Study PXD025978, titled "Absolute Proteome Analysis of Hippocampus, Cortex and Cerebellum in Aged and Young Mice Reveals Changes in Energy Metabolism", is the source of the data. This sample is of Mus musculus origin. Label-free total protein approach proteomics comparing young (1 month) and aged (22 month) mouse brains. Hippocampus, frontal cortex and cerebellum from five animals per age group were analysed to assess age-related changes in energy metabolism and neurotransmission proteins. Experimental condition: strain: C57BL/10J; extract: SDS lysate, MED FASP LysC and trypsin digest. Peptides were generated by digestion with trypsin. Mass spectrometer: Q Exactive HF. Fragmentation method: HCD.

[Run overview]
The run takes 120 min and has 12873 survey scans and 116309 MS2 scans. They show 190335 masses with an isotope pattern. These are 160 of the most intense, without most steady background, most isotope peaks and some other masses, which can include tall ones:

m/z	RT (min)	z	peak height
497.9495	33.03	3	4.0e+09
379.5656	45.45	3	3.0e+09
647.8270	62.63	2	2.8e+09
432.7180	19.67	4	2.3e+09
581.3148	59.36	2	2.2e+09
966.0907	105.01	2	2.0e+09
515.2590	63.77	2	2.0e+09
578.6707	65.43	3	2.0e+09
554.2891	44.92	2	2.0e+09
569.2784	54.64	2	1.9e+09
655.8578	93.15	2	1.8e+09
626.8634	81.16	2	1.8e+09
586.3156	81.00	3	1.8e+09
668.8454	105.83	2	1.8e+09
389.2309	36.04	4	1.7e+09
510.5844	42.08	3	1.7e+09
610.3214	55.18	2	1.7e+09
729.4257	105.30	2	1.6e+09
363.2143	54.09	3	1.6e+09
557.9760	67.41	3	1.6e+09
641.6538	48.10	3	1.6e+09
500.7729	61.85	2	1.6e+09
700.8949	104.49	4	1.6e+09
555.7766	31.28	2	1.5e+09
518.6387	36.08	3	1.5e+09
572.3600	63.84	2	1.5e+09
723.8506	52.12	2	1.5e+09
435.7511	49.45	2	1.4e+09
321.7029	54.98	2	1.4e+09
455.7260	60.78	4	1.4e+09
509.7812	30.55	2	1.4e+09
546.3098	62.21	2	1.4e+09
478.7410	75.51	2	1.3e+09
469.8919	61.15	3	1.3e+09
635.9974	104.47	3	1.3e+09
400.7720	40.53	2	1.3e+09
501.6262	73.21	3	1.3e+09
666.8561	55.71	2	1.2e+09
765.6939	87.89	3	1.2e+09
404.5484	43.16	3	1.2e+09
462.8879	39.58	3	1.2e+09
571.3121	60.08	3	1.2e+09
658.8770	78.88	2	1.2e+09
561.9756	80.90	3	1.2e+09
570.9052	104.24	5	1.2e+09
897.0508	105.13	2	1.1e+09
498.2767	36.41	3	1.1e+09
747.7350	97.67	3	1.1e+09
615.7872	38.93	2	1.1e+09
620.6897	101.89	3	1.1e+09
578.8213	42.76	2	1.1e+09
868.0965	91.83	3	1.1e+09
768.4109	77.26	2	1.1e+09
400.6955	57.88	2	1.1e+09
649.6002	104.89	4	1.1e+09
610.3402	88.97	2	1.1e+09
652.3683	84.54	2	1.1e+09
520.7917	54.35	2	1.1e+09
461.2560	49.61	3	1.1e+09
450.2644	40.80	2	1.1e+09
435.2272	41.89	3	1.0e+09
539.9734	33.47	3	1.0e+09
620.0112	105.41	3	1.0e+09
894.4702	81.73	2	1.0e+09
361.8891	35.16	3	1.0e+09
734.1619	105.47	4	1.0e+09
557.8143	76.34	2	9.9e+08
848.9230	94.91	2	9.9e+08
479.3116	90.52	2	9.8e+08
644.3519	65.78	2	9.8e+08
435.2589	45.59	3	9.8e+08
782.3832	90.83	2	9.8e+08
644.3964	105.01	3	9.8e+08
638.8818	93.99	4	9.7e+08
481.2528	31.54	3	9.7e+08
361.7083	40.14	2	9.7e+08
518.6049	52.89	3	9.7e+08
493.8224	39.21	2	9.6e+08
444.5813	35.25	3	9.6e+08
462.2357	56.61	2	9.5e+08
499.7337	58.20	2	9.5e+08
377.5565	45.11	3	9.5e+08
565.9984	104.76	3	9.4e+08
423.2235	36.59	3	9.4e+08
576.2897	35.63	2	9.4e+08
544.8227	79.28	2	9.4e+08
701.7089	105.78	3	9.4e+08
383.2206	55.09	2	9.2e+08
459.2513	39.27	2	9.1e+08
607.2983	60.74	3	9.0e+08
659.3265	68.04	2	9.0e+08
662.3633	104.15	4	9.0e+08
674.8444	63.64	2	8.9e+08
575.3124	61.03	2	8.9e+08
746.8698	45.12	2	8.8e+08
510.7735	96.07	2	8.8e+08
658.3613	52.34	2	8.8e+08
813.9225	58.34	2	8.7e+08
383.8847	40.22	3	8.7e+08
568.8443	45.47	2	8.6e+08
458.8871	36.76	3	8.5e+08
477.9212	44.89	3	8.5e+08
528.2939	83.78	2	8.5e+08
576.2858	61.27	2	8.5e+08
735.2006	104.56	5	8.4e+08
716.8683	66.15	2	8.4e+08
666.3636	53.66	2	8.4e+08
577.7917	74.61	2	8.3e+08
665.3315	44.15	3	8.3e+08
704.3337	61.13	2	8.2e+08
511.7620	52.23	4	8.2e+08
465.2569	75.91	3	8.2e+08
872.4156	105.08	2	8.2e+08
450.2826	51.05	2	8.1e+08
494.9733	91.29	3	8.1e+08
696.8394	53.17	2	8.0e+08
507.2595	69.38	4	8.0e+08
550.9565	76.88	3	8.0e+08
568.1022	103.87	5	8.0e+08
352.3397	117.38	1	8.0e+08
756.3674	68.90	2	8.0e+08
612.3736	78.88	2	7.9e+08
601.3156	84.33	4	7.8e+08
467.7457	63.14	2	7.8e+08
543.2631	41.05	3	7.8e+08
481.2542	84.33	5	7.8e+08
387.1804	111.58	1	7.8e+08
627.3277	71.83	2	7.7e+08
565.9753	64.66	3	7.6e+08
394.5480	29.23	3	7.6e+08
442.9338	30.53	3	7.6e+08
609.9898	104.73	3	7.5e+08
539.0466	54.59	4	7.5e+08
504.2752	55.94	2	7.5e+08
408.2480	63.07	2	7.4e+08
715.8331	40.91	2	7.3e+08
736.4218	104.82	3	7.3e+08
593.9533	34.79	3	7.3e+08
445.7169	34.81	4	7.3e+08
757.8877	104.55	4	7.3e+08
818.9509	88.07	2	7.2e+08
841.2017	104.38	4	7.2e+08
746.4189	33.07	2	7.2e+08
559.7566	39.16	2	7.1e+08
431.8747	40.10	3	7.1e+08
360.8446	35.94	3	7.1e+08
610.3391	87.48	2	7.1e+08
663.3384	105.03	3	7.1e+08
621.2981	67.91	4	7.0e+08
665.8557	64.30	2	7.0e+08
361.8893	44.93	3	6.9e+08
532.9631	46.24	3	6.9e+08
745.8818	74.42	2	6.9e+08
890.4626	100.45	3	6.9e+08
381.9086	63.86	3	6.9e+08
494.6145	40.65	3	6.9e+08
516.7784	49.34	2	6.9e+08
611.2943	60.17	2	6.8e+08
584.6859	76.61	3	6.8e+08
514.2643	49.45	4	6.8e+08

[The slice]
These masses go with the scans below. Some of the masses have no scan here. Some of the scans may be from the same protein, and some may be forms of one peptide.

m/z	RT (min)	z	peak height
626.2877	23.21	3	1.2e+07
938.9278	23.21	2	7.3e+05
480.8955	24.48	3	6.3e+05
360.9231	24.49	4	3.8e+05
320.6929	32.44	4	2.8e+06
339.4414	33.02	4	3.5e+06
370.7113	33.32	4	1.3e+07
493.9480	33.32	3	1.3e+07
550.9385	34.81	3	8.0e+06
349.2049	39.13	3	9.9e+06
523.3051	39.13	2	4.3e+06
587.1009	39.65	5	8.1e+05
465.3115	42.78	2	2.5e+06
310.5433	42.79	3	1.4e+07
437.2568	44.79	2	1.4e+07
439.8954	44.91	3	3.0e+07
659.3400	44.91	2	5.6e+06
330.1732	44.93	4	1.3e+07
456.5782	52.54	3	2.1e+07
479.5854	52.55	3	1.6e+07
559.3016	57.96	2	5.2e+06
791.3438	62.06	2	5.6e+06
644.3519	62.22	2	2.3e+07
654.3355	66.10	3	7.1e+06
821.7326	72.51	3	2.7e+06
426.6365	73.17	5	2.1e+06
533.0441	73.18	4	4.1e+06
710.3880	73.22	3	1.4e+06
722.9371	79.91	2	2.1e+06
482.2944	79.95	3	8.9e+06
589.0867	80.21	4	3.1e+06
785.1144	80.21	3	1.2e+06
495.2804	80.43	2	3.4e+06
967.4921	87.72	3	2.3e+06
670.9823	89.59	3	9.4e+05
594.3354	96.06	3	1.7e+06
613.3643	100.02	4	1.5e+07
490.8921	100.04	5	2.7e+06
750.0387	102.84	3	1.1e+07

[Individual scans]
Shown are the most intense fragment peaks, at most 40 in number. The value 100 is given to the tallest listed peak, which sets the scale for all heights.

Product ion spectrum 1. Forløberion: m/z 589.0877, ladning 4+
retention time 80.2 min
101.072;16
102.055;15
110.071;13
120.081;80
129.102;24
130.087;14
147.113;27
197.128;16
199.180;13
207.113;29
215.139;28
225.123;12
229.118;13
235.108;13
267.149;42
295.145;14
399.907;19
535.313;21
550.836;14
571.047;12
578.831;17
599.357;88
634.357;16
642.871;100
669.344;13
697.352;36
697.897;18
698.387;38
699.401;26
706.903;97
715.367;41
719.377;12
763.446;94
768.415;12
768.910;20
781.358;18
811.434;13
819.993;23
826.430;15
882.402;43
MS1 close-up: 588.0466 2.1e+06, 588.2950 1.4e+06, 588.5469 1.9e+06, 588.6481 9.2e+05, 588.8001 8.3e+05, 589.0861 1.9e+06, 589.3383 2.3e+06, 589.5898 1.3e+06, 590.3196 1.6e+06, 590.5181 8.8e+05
Leading candidate: ELTGSNLLLQSPGVLTAARERK (90%)
Peak annotations:
- y1, 147.11
- y10²⁺, 550.84
- y11²⁺, 599.36
- y11³⁺, 399.91
- y12²⁺, 642.87
- y13²⁺, 706.90
- y14²⁺, 763.45
- y15²⁺, 819.99
- b7, 715.37
- y1-H2O, 129.10
- y1-NH3, 130.09
- y12-NH3²⁺, 634.36
- y13-H2O²⁺, 697.90
- y13-NH3²⁺, 698.39
- b2-H2O, 225.12
- b7-H2O, 697.35
- b8-NH3, 811.43
- a1, 102.06
- a2, 215.14
- immonium Q, 101.07

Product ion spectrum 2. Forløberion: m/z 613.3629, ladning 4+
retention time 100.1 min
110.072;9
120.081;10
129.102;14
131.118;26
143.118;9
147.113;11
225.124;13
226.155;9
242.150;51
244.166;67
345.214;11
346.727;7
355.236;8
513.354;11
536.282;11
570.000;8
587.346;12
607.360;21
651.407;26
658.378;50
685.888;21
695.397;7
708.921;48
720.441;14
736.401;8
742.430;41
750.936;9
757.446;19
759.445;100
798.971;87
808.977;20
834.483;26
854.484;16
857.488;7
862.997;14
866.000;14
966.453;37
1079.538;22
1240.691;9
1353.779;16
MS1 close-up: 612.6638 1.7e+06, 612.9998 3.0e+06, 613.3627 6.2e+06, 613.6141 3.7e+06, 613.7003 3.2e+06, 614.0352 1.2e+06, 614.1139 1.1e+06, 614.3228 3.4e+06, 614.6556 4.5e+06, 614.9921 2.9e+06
Leading candidate: VSHLLGINVTDFTRGILTPRIK (90%)
Peak annotations:
- y1, 147.11
- y4, 513.35
- y11²⁺, 651.41
- y12²⁺, 708.92
- y13²⁺, 759.45
- y14²⁺, 808.98
- y15²⁺, 866.00
- b6, 607.36
- b7, 720.44
- b8, 834.48
- y1-H2O, 129.10
- y6-H2O²⁺, 355.24
- y13-NH3²⁺, 750.94
- y15-NH3²⁺, 857.49
- immonium H, 110.07
- immonium F, 120.08
Likely co-fragmented peptide: GLEHVTVDDLVAEITPK, 3+, precursor 612.66. Ions: y2 244.17, y3 345.21, b5 536.28, y6 658.38, b7 736.40, y7 757.45, b9 966.45, b10 1079.54

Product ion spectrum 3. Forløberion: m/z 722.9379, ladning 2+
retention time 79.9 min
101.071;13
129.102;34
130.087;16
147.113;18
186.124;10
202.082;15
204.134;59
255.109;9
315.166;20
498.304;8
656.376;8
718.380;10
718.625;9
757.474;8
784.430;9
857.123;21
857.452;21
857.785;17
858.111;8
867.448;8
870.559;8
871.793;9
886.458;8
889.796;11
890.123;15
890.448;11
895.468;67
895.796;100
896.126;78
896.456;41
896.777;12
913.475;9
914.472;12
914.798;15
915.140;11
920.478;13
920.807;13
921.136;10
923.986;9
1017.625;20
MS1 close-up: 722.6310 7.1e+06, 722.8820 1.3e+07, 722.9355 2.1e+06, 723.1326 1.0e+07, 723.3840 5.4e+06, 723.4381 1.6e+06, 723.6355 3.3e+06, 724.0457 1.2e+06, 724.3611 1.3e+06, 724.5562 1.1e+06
Leading candidate: SNLIFLAGNRVLK (90%)
Peak annotations:
- y1, 147.11
- y7, 757.47
- y8, 870.56
- y9, 1017.63
- b2, 202.08
- b3, 315.17
- y1-H2O, 129.10
- y1-NH3, 130.09
- b9-NH3, 913.48

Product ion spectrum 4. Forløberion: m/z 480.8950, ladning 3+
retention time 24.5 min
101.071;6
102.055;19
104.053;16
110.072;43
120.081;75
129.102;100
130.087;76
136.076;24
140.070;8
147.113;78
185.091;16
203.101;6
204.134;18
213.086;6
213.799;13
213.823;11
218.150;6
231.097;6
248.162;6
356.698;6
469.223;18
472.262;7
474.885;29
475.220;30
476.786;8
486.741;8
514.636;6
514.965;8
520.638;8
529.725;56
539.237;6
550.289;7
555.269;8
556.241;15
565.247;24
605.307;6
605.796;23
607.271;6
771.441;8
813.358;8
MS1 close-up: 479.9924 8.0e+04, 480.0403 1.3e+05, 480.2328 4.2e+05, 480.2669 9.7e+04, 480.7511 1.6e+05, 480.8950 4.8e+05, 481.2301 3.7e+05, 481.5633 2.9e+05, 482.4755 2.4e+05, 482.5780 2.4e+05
Leading candidate: ETTHRYCANAFK (90%)
Peak annotations:
- y1, 147.11
- y8²⁺, 486.74
- y9²⁺, 555.27
- y10²⁺, 605.80
- b2, 231.10
- y1-H2O, 129.10
- y1-NH3, 130.09
- b2-H2O, 213.09
- b9-H2O²⁺, 529.73
- b10-H2O²⁺, 565.25
- a1, 102.06
- a2, 203.10
- precursor-H2O³⁺, 474.89
- precursor-NH3³⁺, 475.22
- immonium H, 110.07
- immonium F, 120.08
- immonium Y, 136.08

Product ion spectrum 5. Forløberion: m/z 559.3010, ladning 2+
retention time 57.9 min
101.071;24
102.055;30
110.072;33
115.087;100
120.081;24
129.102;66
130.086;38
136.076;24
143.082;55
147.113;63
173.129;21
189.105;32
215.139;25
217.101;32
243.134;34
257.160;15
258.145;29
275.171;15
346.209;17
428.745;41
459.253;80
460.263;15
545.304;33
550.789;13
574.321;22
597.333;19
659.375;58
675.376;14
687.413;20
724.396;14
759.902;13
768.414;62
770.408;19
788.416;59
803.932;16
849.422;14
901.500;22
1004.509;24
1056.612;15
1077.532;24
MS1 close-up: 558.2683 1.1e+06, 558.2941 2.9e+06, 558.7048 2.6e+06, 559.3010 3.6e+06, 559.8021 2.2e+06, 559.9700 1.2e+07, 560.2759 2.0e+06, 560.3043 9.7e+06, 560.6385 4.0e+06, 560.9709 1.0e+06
Leading candidate: LCIEVTPQSK (75%); LCIEVTPSQK (20%)
The order of two neighbouring residues is in doubt.
Peak annotations, assuming the first:
- y1, 147.11
- y4, 459.25
- y6, 659.38
- y7, 788.42
- y8, 901.50
- y9, 1004.51
- b2, 217.10
- y1-H2O, 129.10
- y1-NH3, 130.09
- y7-H2O, 770.41
- a2, 189.11
- precursor-NH3²⁺, 550.79
- immonium Q, 101.07
- immonium E, 102.06

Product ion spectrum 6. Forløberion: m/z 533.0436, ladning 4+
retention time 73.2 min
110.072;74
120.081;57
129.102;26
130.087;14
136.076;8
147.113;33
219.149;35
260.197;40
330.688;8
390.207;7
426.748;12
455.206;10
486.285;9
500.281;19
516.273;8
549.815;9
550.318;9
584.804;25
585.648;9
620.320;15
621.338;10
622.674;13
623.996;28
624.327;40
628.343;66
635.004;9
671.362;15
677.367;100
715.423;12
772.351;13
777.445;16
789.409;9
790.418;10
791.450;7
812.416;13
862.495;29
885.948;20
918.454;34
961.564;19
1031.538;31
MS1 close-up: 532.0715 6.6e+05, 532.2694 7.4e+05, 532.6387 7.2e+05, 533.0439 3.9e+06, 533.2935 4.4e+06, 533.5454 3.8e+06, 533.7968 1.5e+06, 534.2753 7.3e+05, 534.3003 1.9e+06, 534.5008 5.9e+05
Leading candidate: VFFRAGVLAHLEEERDLK (99%)
Peak annotations:
- y1, 147.11
- y2, 260.20
- y5²⁺, 330.69
- y6, 789.41
- y7, 918.45
- y8, 1031.54
- y8²⁺, 516.27
- y9²⁺, 584.80
- y9³⁺, 390.21
- y10²⁺, 620.32
- y16³⁺, 628.34
- y17³⁺, 677.37
- b4, 550.32
- b7, 777.45
- b9, 961.56
- b10²⁺, 549.82
- b15³⁺, 585.65
- b16³⁺, 624.00
- y1-H2O, 129.10
- y1-NH3, 130.09
- a2, 219.15
- immonium H, 110.07
- immonium F, 120.08
- b16³⁺ iso1, 624.33

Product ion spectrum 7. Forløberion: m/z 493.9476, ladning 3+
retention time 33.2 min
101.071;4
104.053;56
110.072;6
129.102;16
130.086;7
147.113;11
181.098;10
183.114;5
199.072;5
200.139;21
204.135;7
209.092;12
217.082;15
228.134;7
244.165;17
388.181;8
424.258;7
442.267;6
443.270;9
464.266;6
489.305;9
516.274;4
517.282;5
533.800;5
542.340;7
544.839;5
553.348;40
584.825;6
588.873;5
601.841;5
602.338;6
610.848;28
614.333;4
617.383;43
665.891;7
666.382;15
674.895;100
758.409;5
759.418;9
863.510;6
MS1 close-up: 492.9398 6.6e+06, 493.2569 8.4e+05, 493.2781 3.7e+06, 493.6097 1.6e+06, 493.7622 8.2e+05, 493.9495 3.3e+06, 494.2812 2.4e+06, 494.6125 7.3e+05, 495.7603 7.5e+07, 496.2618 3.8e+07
Leading candidate: MDGAPSRVLHIRK (90%)
Peak annotations:
- y1, 147.11
- y4, 553.35
- y10²⁺, 588.87
- y11²⁺, 617.38
- y12²⁺, 674.90
- y1-H2O, 129.10
- y1-NH3, 130.09
- y3-NH3²⁺, 200.14
- y9-NH3²⁺, 544.84
- y12-H2O²⁺, 665.89
- y12-NH3²⁺, 666.38
- immonium M, 104.05
- immonium H, 110.07

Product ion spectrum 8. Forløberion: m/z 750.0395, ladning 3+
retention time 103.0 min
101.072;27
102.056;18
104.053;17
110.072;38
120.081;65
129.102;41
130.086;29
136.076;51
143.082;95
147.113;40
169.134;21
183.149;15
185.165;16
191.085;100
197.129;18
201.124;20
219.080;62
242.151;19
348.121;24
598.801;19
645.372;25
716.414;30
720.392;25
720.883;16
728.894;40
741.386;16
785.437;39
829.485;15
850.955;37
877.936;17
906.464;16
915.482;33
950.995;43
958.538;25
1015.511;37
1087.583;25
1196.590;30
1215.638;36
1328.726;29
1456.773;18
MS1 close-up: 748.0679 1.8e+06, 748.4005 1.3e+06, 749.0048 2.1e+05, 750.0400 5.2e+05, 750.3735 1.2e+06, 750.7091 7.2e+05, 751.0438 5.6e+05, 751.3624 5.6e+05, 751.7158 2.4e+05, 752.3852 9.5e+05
Leading candidate: SMEAEMIQLQEELAAAERAK (99%)
Peak annotations:
- y1, 147.11
- y6, 645.37
- y7, 716.41
- y8, 829.49
- y9, 958.54
- y10, 1087.58
- y11, 1215.64
- y12, 1328.73
- y13, 1456.77
- y13²⁺, 728.89
- y14²⁺, 785.44
- y15²⁺, 850.96
- y16²⁺, 915.48
- y17²⁺, 951.00
- y18²⁺, 1015.51
- b2, 219.08
- b3, 348.12
- y1-H2O, 129.10
- y1-NH3, 130.09
- y2-NH3, 201.12
- y13-NH3²⁺, 720.39
- y16-H2O²⁺, 906.46
- a2, 191.09
- int. AA, 143.08
- int. IQ, 242.15
- immonium Q, 101.07
- immonium E, 102.06
- immonium M, 104.05

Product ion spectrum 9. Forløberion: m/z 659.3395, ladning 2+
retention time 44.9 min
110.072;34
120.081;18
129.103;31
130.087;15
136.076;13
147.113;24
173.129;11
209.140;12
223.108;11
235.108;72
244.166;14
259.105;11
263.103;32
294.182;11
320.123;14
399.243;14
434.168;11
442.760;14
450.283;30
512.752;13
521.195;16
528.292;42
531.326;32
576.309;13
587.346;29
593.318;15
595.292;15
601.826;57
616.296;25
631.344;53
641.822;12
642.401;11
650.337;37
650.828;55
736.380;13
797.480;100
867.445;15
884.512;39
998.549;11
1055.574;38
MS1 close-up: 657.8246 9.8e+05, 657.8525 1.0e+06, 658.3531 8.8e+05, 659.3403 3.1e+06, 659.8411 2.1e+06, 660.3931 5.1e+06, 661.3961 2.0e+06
Leading candidate: DFGNSPLHRFK (99%)
Peak annotations:
- y1, 147.11
- y2, 294.18
- y3, 450.28
- y4, 587.35
- y6, 797.48
- y6²⁺, 399.24
- y7, 884.51
- y7²⁺, 442.76
- y8, 998.55
- y9, 1055.57
- y9²⁺, 528.29
- y10²⁺, 601.83
- b2, 263.10
- b3, 320.12
- b4, 434.17
- b5, 521.20
- b9²⁺, 512.75
- y1-H2O, 129.10
- y1-NH3, 130.09
- y10-NH3²⁺, 593.32
- a2, 235.11
- precursor-H2O²⁺, 650.34
- precursor-NH3²⁺, 650.83
- int. GNS, 259.11
- immonium H, 110.07
- immonium F, 120.08

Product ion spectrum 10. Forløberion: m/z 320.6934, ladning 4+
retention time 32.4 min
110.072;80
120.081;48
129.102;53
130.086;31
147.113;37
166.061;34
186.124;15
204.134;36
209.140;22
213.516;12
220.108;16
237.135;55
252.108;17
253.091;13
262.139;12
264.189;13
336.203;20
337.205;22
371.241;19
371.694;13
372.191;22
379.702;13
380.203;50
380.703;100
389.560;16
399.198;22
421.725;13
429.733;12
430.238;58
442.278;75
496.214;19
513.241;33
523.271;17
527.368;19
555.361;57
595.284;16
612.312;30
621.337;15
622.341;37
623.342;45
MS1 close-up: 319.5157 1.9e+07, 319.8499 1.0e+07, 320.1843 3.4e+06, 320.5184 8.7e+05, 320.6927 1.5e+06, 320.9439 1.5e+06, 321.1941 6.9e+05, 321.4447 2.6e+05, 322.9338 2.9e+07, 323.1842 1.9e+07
Leading candidate: LTRIAIVNHDK (99%)
Peak annotations:
- y1, 147.11
- y2, 262.14
- y3, 399.20
- y4, 513.24
- y5, 612.31
- y10³⁺, 389.56
- b3, 371.24
- b3²⁺, 186.12
- b5, 555.36
- y1-H2O, 129.10
- y1-NH3, 130.09
- y4-NH3, 496.21
- y5-NH3, 595.28
- a5, 527.37
- int. TRIA, 442.28
- immonium H, 110.07

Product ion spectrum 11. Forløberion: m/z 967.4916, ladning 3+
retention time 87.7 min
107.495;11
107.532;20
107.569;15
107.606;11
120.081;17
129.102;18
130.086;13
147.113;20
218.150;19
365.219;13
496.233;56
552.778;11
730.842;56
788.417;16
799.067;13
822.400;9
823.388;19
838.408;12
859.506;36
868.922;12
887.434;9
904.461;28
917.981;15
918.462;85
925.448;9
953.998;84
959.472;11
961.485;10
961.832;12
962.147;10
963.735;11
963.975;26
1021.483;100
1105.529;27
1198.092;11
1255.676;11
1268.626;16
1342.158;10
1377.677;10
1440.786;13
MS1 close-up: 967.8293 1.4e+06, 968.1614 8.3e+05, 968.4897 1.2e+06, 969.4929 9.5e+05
Leading candidate: SRDYTRPDLPSGDGQPALDPAIAAAFAK (90%)
Peak annotations:
- y1, 147.11
- y2, 218.15
- y3, 365.22
- y9, 859.51
- y15, 1440.79
- b8²⁺, 496.23
- b9²⁺, 552.78
- b13²⁺, 730.84
- b15²⁺, 823.39
- b18²⁺, 963.98
- b19²⁺, 1021.48
- b21²⁺, 1105.53
- b25²⁺, 1268.63
- b26²⁺, 1342.16
- b27²⁺, 1377.68
- y1-H2O, 129.10
- y1-NH3, 130.09
- precursor-H2O³⁺, 961.49
- immonium F, 120.08

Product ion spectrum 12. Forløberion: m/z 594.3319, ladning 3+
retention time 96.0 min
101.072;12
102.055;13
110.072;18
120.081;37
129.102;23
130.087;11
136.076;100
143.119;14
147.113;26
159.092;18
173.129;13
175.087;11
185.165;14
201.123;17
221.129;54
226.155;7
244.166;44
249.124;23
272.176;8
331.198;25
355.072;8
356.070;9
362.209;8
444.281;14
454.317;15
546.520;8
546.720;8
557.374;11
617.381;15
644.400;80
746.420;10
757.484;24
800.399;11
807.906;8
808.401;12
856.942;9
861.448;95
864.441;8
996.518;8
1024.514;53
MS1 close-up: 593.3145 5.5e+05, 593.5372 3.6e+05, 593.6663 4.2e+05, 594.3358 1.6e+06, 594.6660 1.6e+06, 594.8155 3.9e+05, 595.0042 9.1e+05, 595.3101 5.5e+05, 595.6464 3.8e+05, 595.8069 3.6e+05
Leading candidate: ARIIYEDYISILSPK (99%)
Peak annotations:
- y1, 147.11
- y2, 244.17
- y3, 331.20
- y4, 444.28
- y5, 557.37
- y6, 644.40
- y7, 757.48
- b4, 454.32
- b5, 617.38
- b6, 746.42
- b7, 861.45
- b8, 1024.51
- y1-H2O, 129.10
- y1-NH3, 130.09
- y2-H2O, 226.16
- a8, 996.52
- int. IS-CO, 173.13
- int. IS, 201.12
- immonium E, 102.06
- immonium Y, 136.08

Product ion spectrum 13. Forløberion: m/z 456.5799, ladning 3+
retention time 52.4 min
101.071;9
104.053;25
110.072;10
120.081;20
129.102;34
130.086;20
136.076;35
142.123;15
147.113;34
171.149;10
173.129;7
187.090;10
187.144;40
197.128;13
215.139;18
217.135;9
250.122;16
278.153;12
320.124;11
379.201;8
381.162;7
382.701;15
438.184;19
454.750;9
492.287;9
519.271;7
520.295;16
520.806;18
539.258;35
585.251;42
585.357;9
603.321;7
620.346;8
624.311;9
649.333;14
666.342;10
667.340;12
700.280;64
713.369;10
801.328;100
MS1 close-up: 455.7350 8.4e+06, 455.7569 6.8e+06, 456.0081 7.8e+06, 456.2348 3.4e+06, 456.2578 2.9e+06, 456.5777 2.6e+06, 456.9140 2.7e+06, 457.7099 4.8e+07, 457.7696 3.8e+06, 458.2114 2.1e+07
Leading candidate: no reliable match

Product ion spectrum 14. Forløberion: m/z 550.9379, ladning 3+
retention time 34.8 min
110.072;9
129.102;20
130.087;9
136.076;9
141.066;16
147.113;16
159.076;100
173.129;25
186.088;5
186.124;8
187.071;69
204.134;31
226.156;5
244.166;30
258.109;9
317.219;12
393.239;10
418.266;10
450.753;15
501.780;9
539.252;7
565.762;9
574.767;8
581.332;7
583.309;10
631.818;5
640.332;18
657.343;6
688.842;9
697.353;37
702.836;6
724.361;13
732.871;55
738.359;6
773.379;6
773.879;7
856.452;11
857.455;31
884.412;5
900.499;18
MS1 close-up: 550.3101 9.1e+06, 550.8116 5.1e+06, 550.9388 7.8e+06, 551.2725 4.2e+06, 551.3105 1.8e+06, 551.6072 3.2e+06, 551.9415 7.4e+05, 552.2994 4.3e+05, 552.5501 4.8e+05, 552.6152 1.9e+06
Leading candidate: no confident match

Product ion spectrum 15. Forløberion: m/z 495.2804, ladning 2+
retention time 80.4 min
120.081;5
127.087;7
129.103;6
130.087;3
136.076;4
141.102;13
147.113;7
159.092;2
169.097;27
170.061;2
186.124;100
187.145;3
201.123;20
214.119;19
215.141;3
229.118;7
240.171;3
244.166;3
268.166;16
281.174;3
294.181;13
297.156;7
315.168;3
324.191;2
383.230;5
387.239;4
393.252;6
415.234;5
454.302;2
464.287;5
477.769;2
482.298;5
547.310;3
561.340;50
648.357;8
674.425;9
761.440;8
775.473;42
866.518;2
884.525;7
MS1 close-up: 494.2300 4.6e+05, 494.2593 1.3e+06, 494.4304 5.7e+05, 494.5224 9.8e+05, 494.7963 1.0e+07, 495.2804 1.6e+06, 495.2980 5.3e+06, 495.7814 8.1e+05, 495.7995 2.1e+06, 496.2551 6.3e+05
Leading candidate: DLLTSLAEK (90%)
Peak annotations:
- y1, 147.11
- y5, 547.31
- y6, 648.36
- y7, 761.44
- b2, 229.12
- y1-H2O, 129.10
- y1-NH3, 130.09
- b3-H2O, 324.19
- a2, 201.12
Likely co-fragmented peptide: NVTLPAVFK, 2+, precursor 494.80. Ions: b2 214.12, y2 294.18, b3 315.17, y3 393.25, y4 464.29, y5 561.34, y6 674.43, y7 775.47

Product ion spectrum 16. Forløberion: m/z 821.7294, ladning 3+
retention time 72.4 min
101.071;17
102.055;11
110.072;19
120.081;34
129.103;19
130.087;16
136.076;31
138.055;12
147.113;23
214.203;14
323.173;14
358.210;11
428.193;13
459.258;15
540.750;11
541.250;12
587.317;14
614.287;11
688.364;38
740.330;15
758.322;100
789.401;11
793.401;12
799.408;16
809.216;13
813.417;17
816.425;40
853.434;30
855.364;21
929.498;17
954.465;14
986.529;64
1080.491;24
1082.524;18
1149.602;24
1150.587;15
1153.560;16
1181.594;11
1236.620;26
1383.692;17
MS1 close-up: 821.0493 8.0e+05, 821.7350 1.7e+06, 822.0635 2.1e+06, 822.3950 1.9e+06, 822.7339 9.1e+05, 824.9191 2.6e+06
Leading candidate: ERGWNDPPQFSYGLQTQTGGPK (99%)
Peak annotations:
- y1, 147.11
- y4, 358.21
- y5, 459.26
- y6, 587.32
- y7, 688.36
- y8, 816.43
- y9, 929.50
- y10, 986.53
- y11, 1149.60
- y12, 1236.62
- y13, 1383.69
- y16²⁺, 853.43
- b6, 758.32
- b7²⁺, 428.19
- b9, 1080.49
- b9²⁺, 540.75
- b10²⁺, 614.29
- y1-H2O, 129.10
- y1-NH3, 130.09
- a1, 102.06
- int. PPQ, 323.17
- immonium Q, 101.07
- immonium F, 120.08
- immonium Y, 136.08
- b9²⁺ iso1, 541.25

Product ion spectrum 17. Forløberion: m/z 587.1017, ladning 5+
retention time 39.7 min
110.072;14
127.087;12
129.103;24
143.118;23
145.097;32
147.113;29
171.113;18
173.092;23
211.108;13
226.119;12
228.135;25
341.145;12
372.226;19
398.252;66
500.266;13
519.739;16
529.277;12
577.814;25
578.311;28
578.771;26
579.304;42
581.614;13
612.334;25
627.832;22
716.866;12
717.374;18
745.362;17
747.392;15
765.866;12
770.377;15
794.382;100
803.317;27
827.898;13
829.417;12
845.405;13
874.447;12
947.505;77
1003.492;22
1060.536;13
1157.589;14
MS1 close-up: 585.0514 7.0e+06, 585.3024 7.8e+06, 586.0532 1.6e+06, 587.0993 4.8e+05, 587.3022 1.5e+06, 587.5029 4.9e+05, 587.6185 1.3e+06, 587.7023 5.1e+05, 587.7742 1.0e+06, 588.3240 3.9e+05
Leading candidate: RVAAPQDGSPRAPETSGPPPVDHPPPSSK (90%)
Peak annotations:
- y1, 147.11
- y6, 612.33
- y10, 1060.54
- y11, 1157.59
- y11²⁺, 579.30
- y12²⁺, 627.83
- y23³⁺, 770.38
- y25³⁺, 845.41
- b4, 398.25
- b14²⁺, 716.87
- y1-H2O, 129.10
- int. PQD, 341.15
- immonium H, 110.07
- b14²⁺ iso1, 717.37

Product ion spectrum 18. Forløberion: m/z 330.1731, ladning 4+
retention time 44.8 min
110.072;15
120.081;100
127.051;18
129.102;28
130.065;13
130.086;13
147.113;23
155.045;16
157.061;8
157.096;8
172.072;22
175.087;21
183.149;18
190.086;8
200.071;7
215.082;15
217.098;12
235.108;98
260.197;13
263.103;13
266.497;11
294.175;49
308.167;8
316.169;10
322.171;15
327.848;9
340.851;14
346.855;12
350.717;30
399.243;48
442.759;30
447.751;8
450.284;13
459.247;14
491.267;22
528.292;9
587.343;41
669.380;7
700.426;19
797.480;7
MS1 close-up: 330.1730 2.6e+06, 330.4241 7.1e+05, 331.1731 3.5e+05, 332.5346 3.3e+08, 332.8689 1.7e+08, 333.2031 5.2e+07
Same neutral mass as scan 9, in a different charge state and at about the same time. Recurring here: that scan's b2, y1, y3, y4, y6, y6²⁺, y7²⁺ and y9²⁺.
Leading candidate: DFGNSPLHRFK (99%)
Peak annotations:
- y1, 147.11
- y3, 450.28
- y4, 587.34
- y4²⁺, 294.18
- y5, 700.43
- y5²⁺, 350.72
- y6, 797.48
- y6²⁺, 399.24
- y6³⁺, 266.50
- y7²⁺, 442.76
- y9²⁺, 528.29
- b2, 263.10
- y1-H2O, 129.10
- y1-NH3, 130.09
- y8-NH3²⁺, 491.27
- a2, 235.11
- int. GN, 172.07
- immonium H, 110.07
- immonium F, 120.08

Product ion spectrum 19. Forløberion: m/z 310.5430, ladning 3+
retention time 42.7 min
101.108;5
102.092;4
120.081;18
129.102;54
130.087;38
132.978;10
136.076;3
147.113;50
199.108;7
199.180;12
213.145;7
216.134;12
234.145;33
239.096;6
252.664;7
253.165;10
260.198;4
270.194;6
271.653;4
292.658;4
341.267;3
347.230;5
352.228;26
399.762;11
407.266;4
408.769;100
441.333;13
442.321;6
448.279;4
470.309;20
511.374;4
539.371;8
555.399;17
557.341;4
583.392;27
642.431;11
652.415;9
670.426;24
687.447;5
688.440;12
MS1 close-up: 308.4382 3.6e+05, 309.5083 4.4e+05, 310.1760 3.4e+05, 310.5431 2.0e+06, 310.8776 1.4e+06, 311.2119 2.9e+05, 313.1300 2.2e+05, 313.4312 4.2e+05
Leading candidate: IIRVTLSK (99%)
Peak annotations:
- y1, 147.11
- y2, 234.15
- y3, 347.23
- y4, 448.28
- y6²⁺, 352.23
- y7²⁺, 408.77
- b5, 583.39
- y1-H2O, 129.10
- y1-NH3, 130.09
- y2-H2O, 216.13
- y7-H2O²⁺, 399.76
- a2, 199.18
- a5, 555.40
- int. IR, 270.19
- int. IRVT, 470.31
- immonium K, 101.11

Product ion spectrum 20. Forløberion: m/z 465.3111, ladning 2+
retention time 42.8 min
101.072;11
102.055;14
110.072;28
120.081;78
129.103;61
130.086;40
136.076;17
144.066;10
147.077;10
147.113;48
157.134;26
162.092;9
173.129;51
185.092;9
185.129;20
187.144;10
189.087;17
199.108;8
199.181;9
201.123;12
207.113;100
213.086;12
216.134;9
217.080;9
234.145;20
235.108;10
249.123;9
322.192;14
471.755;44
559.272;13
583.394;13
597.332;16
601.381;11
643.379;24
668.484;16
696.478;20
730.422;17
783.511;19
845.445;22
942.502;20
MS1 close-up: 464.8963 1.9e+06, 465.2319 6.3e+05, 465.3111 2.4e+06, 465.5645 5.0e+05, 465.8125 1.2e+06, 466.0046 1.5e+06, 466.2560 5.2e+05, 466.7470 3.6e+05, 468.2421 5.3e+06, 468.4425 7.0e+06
Same neutral mass as scan 19, in a different charge state and at about the same time. Shared peaks include scan 19's b5, y1 and y2.
Leading candidate: IIRVTLSK (90%)
Peak annotations:
- y1, 147.11
- y2, 234.15
- b5, 583.39
- b6, 696.48
- b7, 783.51
- y1-H2O, 129.10
- y1-NH3, 130.09
- y2-H2O, 216.13
- a2, 199.18
- a6, 668.48

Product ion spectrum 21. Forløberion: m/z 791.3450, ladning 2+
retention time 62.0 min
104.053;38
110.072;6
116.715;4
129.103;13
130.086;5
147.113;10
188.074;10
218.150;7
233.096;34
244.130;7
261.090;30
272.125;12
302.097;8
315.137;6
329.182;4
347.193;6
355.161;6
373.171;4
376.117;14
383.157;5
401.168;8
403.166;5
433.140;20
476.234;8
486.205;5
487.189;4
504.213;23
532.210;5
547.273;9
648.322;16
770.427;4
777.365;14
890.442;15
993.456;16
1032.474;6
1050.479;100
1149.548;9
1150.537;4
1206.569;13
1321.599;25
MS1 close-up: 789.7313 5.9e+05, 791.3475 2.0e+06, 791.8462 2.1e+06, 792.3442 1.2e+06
Leading candidate: MEDGVGCLETAEEAK (99%)
Peak annotations:
- y1, 147.11
- y2, 218.15
- y3, 347.19
- y4, 476.23
- y5, 547.27
- y6, 648.32
- y7, 777.37
- y8, 890.44
- y9, 993.46
- y10, 1050.48
- y11, 1149.55
- y12, 1206.57
- y13, 1321.60
- b2, 261.09
- b3, 376.12
- b4, 433.14
- b5, 532.21
- y1-H2O, 129.10
- y1-NH3, 130.09
- y3-H2O, 329.18
- y10-H2O, 1032.47
- a2, 233.10
- a5, 504.21
- int. DGV, 272.13
- int. EDG, 302.10
- int. EDGV, 401.17
- int. GCLE, 403.17
- immonium M, 104.05

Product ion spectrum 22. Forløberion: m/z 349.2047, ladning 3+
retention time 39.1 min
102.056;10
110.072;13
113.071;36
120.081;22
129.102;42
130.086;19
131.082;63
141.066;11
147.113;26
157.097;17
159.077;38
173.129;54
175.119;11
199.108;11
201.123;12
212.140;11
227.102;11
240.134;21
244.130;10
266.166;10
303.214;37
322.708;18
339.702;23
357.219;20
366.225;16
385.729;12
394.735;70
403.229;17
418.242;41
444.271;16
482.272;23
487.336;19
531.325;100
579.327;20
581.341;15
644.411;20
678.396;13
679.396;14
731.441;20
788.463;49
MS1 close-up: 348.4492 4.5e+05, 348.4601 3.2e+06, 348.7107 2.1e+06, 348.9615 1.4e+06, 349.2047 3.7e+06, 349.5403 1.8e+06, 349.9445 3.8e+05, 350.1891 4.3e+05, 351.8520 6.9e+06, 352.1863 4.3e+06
Leading candidate: GTVGSILDRK (99%)
Peak annotations:
- y1, 147.11
- y2, 303.21
- y3, 418.24
- y4, 531.33
- y4²⁺, 266.17
- y5, 644.41
- y5²⁺, 322.71
- y6, 731.44
- y6²⁺, 366.23
- y7, 788.46
- y7²⁺, 394.74
- y8²⁺, 444.27
- b2, 159.08
- y1-H2O, 129.10
- y1-NH3, 130.09
- y6-H2O²⁺, 357.22
- y7-H2O²⁺, 385.73
- b2-H2O, 141.07
- b3-H2O, 240.13
- a2, 131.08
- int. VG, 157.10
- int. TV-CO, 173.13
- int. TV, 201.12
- int. VGS, 244.13

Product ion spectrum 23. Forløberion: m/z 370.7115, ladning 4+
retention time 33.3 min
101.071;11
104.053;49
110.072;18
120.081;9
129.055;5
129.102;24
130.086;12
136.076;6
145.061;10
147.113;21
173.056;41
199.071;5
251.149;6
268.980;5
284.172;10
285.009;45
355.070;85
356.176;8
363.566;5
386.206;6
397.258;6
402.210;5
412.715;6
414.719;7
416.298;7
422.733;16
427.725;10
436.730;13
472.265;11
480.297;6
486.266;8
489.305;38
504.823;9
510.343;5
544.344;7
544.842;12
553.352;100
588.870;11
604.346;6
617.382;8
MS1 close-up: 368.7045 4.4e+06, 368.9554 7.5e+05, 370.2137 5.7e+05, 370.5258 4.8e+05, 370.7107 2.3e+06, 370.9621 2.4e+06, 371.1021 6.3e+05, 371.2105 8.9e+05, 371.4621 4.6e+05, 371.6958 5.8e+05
Same neutral mass as scan 7, in a different charge state and at about the same time. Shared peaks include scan 7's y1, y4, y10²⁺ and y11²⁺.
Leading candidate: MDGAPSRVLHIRK (99%)
Peak annotations:
- y1, 147.11
- y3, 416.30
- y4, 553.35
- y8²⁺, 504.82
- y10²⁺, 588.87
- y11²⁺, 617.38
- y1-H2O, 129.10
- y1-NH3, 130.09
- y9-H2O²⁺, 544.34
- y9-NH3²⁺, 544.84
- immonium M, 104.05
- immonium H, 110.07

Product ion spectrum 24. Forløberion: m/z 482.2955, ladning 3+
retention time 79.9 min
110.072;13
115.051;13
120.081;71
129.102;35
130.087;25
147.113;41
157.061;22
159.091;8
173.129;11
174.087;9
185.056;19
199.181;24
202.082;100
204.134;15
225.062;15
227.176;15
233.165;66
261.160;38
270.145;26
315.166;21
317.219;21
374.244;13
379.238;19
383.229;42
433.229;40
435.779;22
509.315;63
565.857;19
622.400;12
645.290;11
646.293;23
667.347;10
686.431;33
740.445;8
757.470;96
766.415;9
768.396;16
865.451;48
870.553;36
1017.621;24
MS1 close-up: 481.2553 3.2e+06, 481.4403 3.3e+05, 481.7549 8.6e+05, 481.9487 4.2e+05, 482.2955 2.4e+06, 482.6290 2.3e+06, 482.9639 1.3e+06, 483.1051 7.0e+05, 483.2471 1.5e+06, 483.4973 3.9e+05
Same neutral mass as scan 3, at another charge and at about the same time. Recurring here: that scan's b2, b3, y1, y7, y8 and y9.
Leading candidate: SNLIFLAGNRVLK (99%)
Peak annotations:
- y1, 147.11
- y6, 686.43
- y7, 757.47
- y7²⁺, 379.24
- y8, 870.55
- y8²⁺, 435.78
- y9, 1017.62
- y9²⁺, 509.32
- y10²⁺, 565.86
- y11²⁺, 622.40
- b2, 202.08
- b3, 315.17
- y1-H2O, 129.10
- y1-NH3, 130.09
- y7-NH3, 740.45
- b2-NH3, 185.06
- a2, 174.09
- int. LI-CO, 199.18
- int. LI, 227.18
- int. IF-CO, 233.17
- int. IF, 261.16
- int. LIF, 374.24
- immonium F, 120.08

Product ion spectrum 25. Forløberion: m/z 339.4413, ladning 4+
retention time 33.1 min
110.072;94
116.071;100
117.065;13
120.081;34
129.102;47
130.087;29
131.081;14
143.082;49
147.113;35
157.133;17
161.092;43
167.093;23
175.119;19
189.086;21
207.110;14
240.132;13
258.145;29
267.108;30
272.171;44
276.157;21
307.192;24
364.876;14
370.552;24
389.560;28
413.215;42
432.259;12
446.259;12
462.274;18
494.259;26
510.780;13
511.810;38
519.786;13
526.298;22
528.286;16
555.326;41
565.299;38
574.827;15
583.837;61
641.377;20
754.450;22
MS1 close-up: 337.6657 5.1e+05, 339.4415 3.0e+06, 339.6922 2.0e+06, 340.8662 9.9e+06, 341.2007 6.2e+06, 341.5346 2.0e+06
Leading candidate: STGSVRQLLHEK (99%)
Peak annotations:
- y1, 147.11
- y2, 276.16
- y3, 413.22
- y3²⁺, 207.11
- y4, 526.30
- y7²⁺, 462.27
- y8²⁺, 511.81
- y9²⁺, 555.33
- y9³⁺, 370.55
- y10²⁺, 583.84
- y10³⁺, 389.56
- b2, 189.09
- y1-H2O, 129.10
- y1-NH3, 130.09
- y2-H2O, 258.15
- y10-H2O²⁺, 574.83
- a2, 161.09
- int. HE, 267.11
- immonium H, 110.07

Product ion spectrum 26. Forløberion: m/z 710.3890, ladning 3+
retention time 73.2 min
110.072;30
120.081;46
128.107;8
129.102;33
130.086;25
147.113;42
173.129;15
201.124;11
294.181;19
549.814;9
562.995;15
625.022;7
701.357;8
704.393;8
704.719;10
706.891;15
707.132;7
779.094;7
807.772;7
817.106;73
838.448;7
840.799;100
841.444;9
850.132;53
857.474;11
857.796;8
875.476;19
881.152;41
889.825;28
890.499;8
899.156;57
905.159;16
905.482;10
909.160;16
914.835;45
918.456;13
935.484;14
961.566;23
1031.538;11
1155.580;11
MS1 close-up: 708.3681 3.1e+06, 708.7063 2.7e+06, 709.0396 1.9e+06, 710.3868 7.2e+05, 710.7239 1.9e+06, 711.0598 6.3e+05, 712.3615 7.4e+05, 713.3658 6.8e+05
Same neutral mass as scan 6, in a different charge state and at about the same time. The peaks in common include that scan's b9, b10²⁺, y1, y7 and y8.
Leading candidate: VFFRAGVLAHLEEERDLK (90%)
Peak annotations:
- y1, 147.11
- y7, 918.46
- y8, 1031.54
- b9, 961.57
- b10²⁺, 549.81
- b16²⁺, 935.48
- y1-H2O, 129.10
- y1-NH3, 130.09
- precursor-NH3³⁺, 704.72
- immonium H, 110.07
- immonium F, 120.08

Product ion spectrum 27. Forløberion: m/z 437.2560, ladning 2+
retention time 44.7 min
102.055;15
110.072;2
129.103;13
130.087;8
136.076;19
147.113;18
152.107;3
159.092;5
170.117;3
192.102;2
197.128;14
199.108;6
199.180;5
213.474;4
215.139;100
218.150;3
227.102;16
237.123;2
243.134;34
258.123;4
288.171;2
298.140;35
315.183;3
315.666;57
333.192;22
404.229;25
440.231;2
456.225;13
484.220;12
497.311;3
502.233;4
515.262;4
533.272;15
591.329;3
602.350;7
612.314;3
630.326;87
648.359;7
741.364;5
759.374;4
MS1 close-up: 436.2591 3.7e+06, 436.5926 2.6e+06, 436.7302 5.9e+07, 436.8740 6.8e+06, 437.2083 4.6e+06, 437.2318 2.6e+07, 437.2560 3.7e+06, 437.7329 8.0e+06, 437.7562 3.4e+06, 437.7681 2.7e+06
Leading candidate: ASIAALEAK (60%)
Peak annotations:
- y1, 147.11
- y2, 218.15
- y6, 602.35
- y1-H2O, 129.10
- y1-NH3, 130.09
- immonium E, 102.06

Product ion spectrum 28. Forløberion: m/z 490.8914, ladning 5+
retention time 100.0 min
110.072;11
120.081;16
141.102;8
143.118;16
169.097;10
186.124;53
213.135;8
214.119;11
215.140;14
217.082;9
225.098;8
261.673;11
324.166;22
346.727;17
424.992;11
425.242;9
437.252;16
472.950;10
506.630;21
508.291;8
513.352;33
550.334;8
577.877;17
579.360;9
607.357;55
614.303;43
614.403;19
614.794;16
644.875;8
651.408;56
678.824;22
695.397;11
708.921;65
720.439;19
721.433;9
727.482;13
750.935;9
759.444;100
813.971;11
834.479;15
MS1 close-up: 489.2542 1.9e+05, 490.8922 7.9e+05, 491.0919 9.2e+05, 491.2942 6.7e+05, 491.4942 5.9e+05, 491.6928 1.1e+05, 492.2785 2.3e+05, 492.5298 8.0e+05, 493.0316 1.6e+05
Same neutral mass as scan 2, in a different charge state and at about the same time. Recurring here: that scan's b6, b7, b8, y4, y11²⁺, y12²⁺ and y13²⁺.
Leading candidate: VSHLLGINVTDFTRGILTPRIK (99%)
Peak annotations:
- y4, 513.35
- y5, 614.40
- y6, 727.48
- y10²⁺, 577.88
- y11²⁺, 651.41
- y12²⁺, 708.92
- y12³⁺, 472.95
- y13²⁺, 759.44
- y13³⁺, 506.63
- b3, 324.17
- b4, 437.25
- b5, 550.33
- b6, 607.36
- b7, 720.44
- b8, 834.48
- y13-NH3²⁺, 750.94
- b2-H2O, 169.10
- a6, 579.36
- int. NV-CO, 186.12
- int. NV, 214.12
- int. LT, 215.14
- int. TD, 217.08
- int. SH, 225.10
- immonium H, 110.07
- immonium F, 120.08

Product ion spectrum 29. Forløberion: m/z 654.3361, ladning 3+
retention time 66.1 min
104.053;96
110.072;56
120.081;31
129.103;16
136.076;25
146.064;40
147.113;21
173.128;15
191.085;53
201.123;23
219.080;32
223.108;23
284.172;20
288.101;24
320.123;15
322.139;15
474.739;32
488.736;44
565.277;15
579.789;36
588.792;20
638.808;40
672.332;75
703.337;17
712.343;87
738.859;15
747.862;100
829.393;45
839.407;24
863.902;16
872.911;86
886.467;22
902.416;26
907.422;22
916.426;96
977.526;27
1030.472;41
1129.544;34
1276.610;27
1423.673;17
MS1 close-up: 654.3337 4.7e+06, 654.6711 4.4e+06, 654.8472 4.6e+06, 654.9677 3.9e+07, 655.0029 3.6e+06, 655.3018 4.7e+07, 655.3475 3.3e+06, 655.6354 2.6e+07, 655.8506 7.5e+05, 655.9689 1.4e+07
Leading candidate: YRFLSN(deam)GHVTIPGQQDK (80%)
Peak annotations:
- y1, 147.11
- y6, 672.33
- y8, 886.47
- b7, 839.41
- b8²⁺, 488.74
- b10²⁺, 588.79
- y1-H2O, 129.10
- b10-H2O²⁺, 579.79
- immonium H, 110.07
- immonium F, 120.08
- immonium Y, 136.08

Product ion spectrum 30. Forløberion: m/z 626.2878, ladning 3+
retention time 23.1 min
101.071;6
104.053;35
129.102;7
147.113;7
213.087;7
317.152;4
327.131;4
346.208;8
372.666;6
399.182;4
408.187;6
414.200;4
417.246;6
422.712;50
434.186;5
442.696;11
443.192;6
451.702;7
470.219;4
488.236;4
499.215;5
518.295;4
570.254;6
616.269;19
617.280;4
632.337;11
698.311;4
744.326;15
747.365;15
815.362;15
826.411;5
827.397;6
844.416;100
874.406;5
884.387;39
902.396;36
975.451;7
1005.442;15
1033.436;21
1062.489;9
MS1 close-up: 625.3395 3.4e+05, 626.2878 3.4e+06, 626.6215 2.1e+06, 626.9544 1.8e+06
Leading candidate: ERNTDQASMPDNTAAQK (99%)
Peak annotations:
- y1, 147.11
- y3, 346.21
- y4, 417.25
- y5, 518.30
- y6, 632.34
- y7, 747.37
- y8, 844.42
- y8²⁺, 422.71
- y9, 975.45
- y9²⁺, 488.24
- y10, 1062.49
- y16²⁺, 874.41
- b5, 616.27
- b6, 744.33
- b6²⁺, 372.67
- b7, 815.36
- b7²⁺, 408.19
- b8, 902.40
- b8²⁺, 451.70
- b9, 1033.44
- y1-H2O, 129.10
- y8-H2O, 826.41
- y8-NH3, 827.40
- y8-NH3²⁺, 414.20
- b7-H2O²⁺, 399.18
- b8-H2O, 884.39
- b8-H2O²⁺, 442.70
- b8-NH3²⁺, 443.19
- a9, 1005.44
- int. PD, 213.09
- int. PDN, 327.13
- int. PDNTA, 499.22
- int. PDNTAA, 570.25
- immonium Q, 101.07
- immonium M, 104.05

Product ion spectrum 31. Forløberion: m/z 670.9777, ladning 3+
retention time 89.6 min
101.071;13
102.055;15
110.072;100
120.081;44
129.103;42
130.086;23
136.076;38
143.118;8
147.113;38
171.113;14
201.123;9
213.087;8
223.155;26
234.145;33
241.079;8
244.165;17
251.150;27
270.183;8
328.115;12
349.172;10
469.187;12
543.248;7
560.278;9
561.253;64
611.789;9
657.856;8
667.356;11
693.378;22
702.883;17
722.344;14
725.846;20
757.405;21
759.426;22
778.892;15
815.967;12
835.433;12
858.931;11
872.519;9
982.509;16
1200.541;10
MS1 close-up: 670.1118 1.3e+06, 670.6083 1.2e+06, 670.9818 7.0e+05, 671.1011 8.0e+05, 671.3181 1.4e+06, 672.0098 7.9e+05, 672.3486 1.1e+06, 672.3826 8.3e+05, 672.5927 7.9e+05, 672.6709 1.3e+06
Leading candidate: no confident match

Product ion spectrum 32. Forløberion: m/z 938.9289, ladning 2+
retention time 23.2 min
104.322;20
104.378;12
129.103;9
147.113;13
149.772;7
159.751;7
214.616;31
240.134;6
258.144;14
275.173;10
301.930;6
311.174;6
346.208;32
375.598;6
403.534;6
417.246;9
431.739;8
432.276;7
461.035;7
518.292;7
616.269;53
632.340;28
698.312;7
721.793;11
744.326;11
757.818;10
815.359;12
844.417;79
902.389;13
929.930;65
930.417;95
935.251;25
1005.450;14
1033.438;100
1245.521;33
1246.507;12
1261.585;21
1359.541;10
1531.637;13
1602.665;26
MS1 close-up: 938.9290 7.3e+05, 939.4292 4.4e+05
The same neutral mass as scan 30, at another charge and at about the same time. The peaks in common include that scan's b8, b9, y1, y3, y4, y5, y6 and y8.
Leading candidate: ERNTDQASMPDNTAAQK (98%)
Peak annotations:
- y1, 147.11
- y2, 275.17
- y3, 346.21
- y4, 417.25
- y5, 518.29
- y6, 632.34
- y8, 844.42
- y12, 1261.59
- b5, 616.27
- b6, 744.33
- b7, 815.36
- b8, 902.39
- b9, 1033.44
- b11, 1245.52
- b12, 1359.54
- b14, 1531.64
- b15, 1602.67
- y1-H2O, 129.10
- y2-NH3, 258.14
- b13-H2O²⁺, 721.79
- b14-NH3²⁺, 757.82
- precursor-H2O²⁺, 929.93
- precursor-NH3²⁺, 930.42

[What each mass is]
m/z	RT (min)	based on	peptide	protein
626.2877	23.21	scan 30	ERNTDQASMPDNTAAQK	Myh9 (or a close relative)
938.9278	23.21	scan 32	ERNTDQASMPDNTAAQK	Myh9 (or a close relative)
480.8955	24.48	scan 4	ETTHRYCANAFK	Abce1
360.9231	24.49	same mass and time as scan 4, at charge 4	ETTHRYCANAFK	Abce1
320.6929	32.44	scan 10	LTRIAIVNHDK	Abce1
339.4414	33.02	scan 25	STGSVRQLLHEK	Abce1
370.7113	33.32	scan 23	MDGAPSRVLHIRK	Ptbp2
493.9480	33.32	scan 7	MDGAPSRVLHIRK	Ptbp2
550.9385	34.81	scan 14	unlabelled	-
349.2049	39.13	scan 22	GTVGSILDRK	Abce1
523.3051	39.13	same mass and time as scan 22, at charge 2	GTVGSILDRK	Abce1
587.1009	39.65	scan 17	RVAAPQDGSPRAPETSGPPPVDHPPPSSK	Sra1
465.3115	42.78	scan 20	IIRVTLSK	Ptbp2
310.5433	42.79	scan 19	IIRVTLSK	Ptbp2
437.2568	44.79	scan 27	ASIAALEAK (uncertain)	Myh9, if the peptide is right
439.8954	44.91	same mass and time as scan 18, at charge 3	DFGNSPLHRFK	Ptbp2
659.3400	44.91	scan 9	DFGNSPLHRFK	Ptbp2
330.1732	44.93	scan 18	DFGNSPLHRFK	Ptbp2
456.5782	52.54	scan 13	unlabelled	-
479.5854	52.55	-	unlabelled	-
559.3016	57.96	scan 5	LCIEVTPQSK (uncertain)	Abce1, if the peptide is right
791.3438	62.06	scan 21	MEDGVGCLETAEEAK	Myh9
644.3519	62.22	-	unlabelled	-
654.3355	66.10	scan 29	YRFLSN(deam)GHVTIPGQQDK (uncertain)	Myh9, if the peptide is right
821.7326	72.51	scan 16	ERGWNDPPQFSYGLQTQTGGPK	Sra1
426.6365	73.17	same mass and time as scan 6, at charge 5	VFFRAGVLAHLEEERDLK	Myh9
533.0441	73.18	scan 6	VFFRAGVLAHLEEERDLK	Myh9
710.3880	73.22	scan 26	VFFRAGVLAHLEEERDLK	Myh9
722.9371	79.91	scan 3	SNLIFLAGNRVLK	Aarsd1
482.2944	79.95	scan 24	SNLIFLAGNRVLK	Aarsd1
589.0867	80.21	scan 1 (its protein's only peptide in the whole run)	ELTGSNLLLQSPGVLTAARERK	Evi2a (rests on one peptide)
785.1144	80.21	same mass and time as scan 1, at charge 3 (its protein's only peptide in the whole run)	ELTGSNLLLQSPGVLTAARERK	Evi2a (rests on one peptide)
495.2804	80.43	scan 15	DLLTSLAEK	Rgs20
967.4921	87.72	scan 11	SRDYTRPDLPSGDGQPALDPAIAAAFAK	Ptbp2
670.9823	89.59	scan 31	unlabelled	-
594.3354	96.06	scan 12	ARIIYEDYISILSPK	Rgs20
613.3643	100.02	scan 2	VSHLLGINVTDFTRGILTPRIK	Myh9
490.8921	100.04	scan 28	VSHLLGINVTDFTRGILTPRIK	Myh9
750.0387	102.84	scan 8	SMEAEMIQLQEELAAAERAK	Myh9

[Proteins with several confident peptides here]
- Scans 2, 6, 8, 21, 26, 28, 30 and 32: 5 peptides of Myosin-9 (Myh9, Q8VDD5). These scans cover residues 357-395, 761-778, 1373-1387 and 1677-1696 of its 1960 residues. 1 of the peptides could also come from a close relative. Scans 27 and 29 may belong here too.
- Scans 4, 10, 22 and 25: 4 peptides of ATP-binding cassette sub-family E member 1 (Abce1, P61222). These scans cover residues 5-15, 82-93, 182-191 and 420-431 of its 599 residues. Scan 5 may belong here too.
- Scans 7, 9, 11, 18, 19, 20 and 23: 4 peptides of Polypyrimidine tract-binding protein 2 (Ptbp2, Q91Z31). These scans cover residues 53-65, 269-296, 404-411 and 430-440 of its 531 residues.
- Scans 12 and 15: 2 peptides of Regulator of G-protein signaling 20 (Rgs20, Q9QZB1). These scans cover residues 162-176 and 227-235 of its 239 residues.
- Scans 16 and 17: 2 peptides of Steroid receptor RNA activator 1 (Sra1, Q80VJ2). These scans cover residues 12-33 and 40-68 of its 220 residues.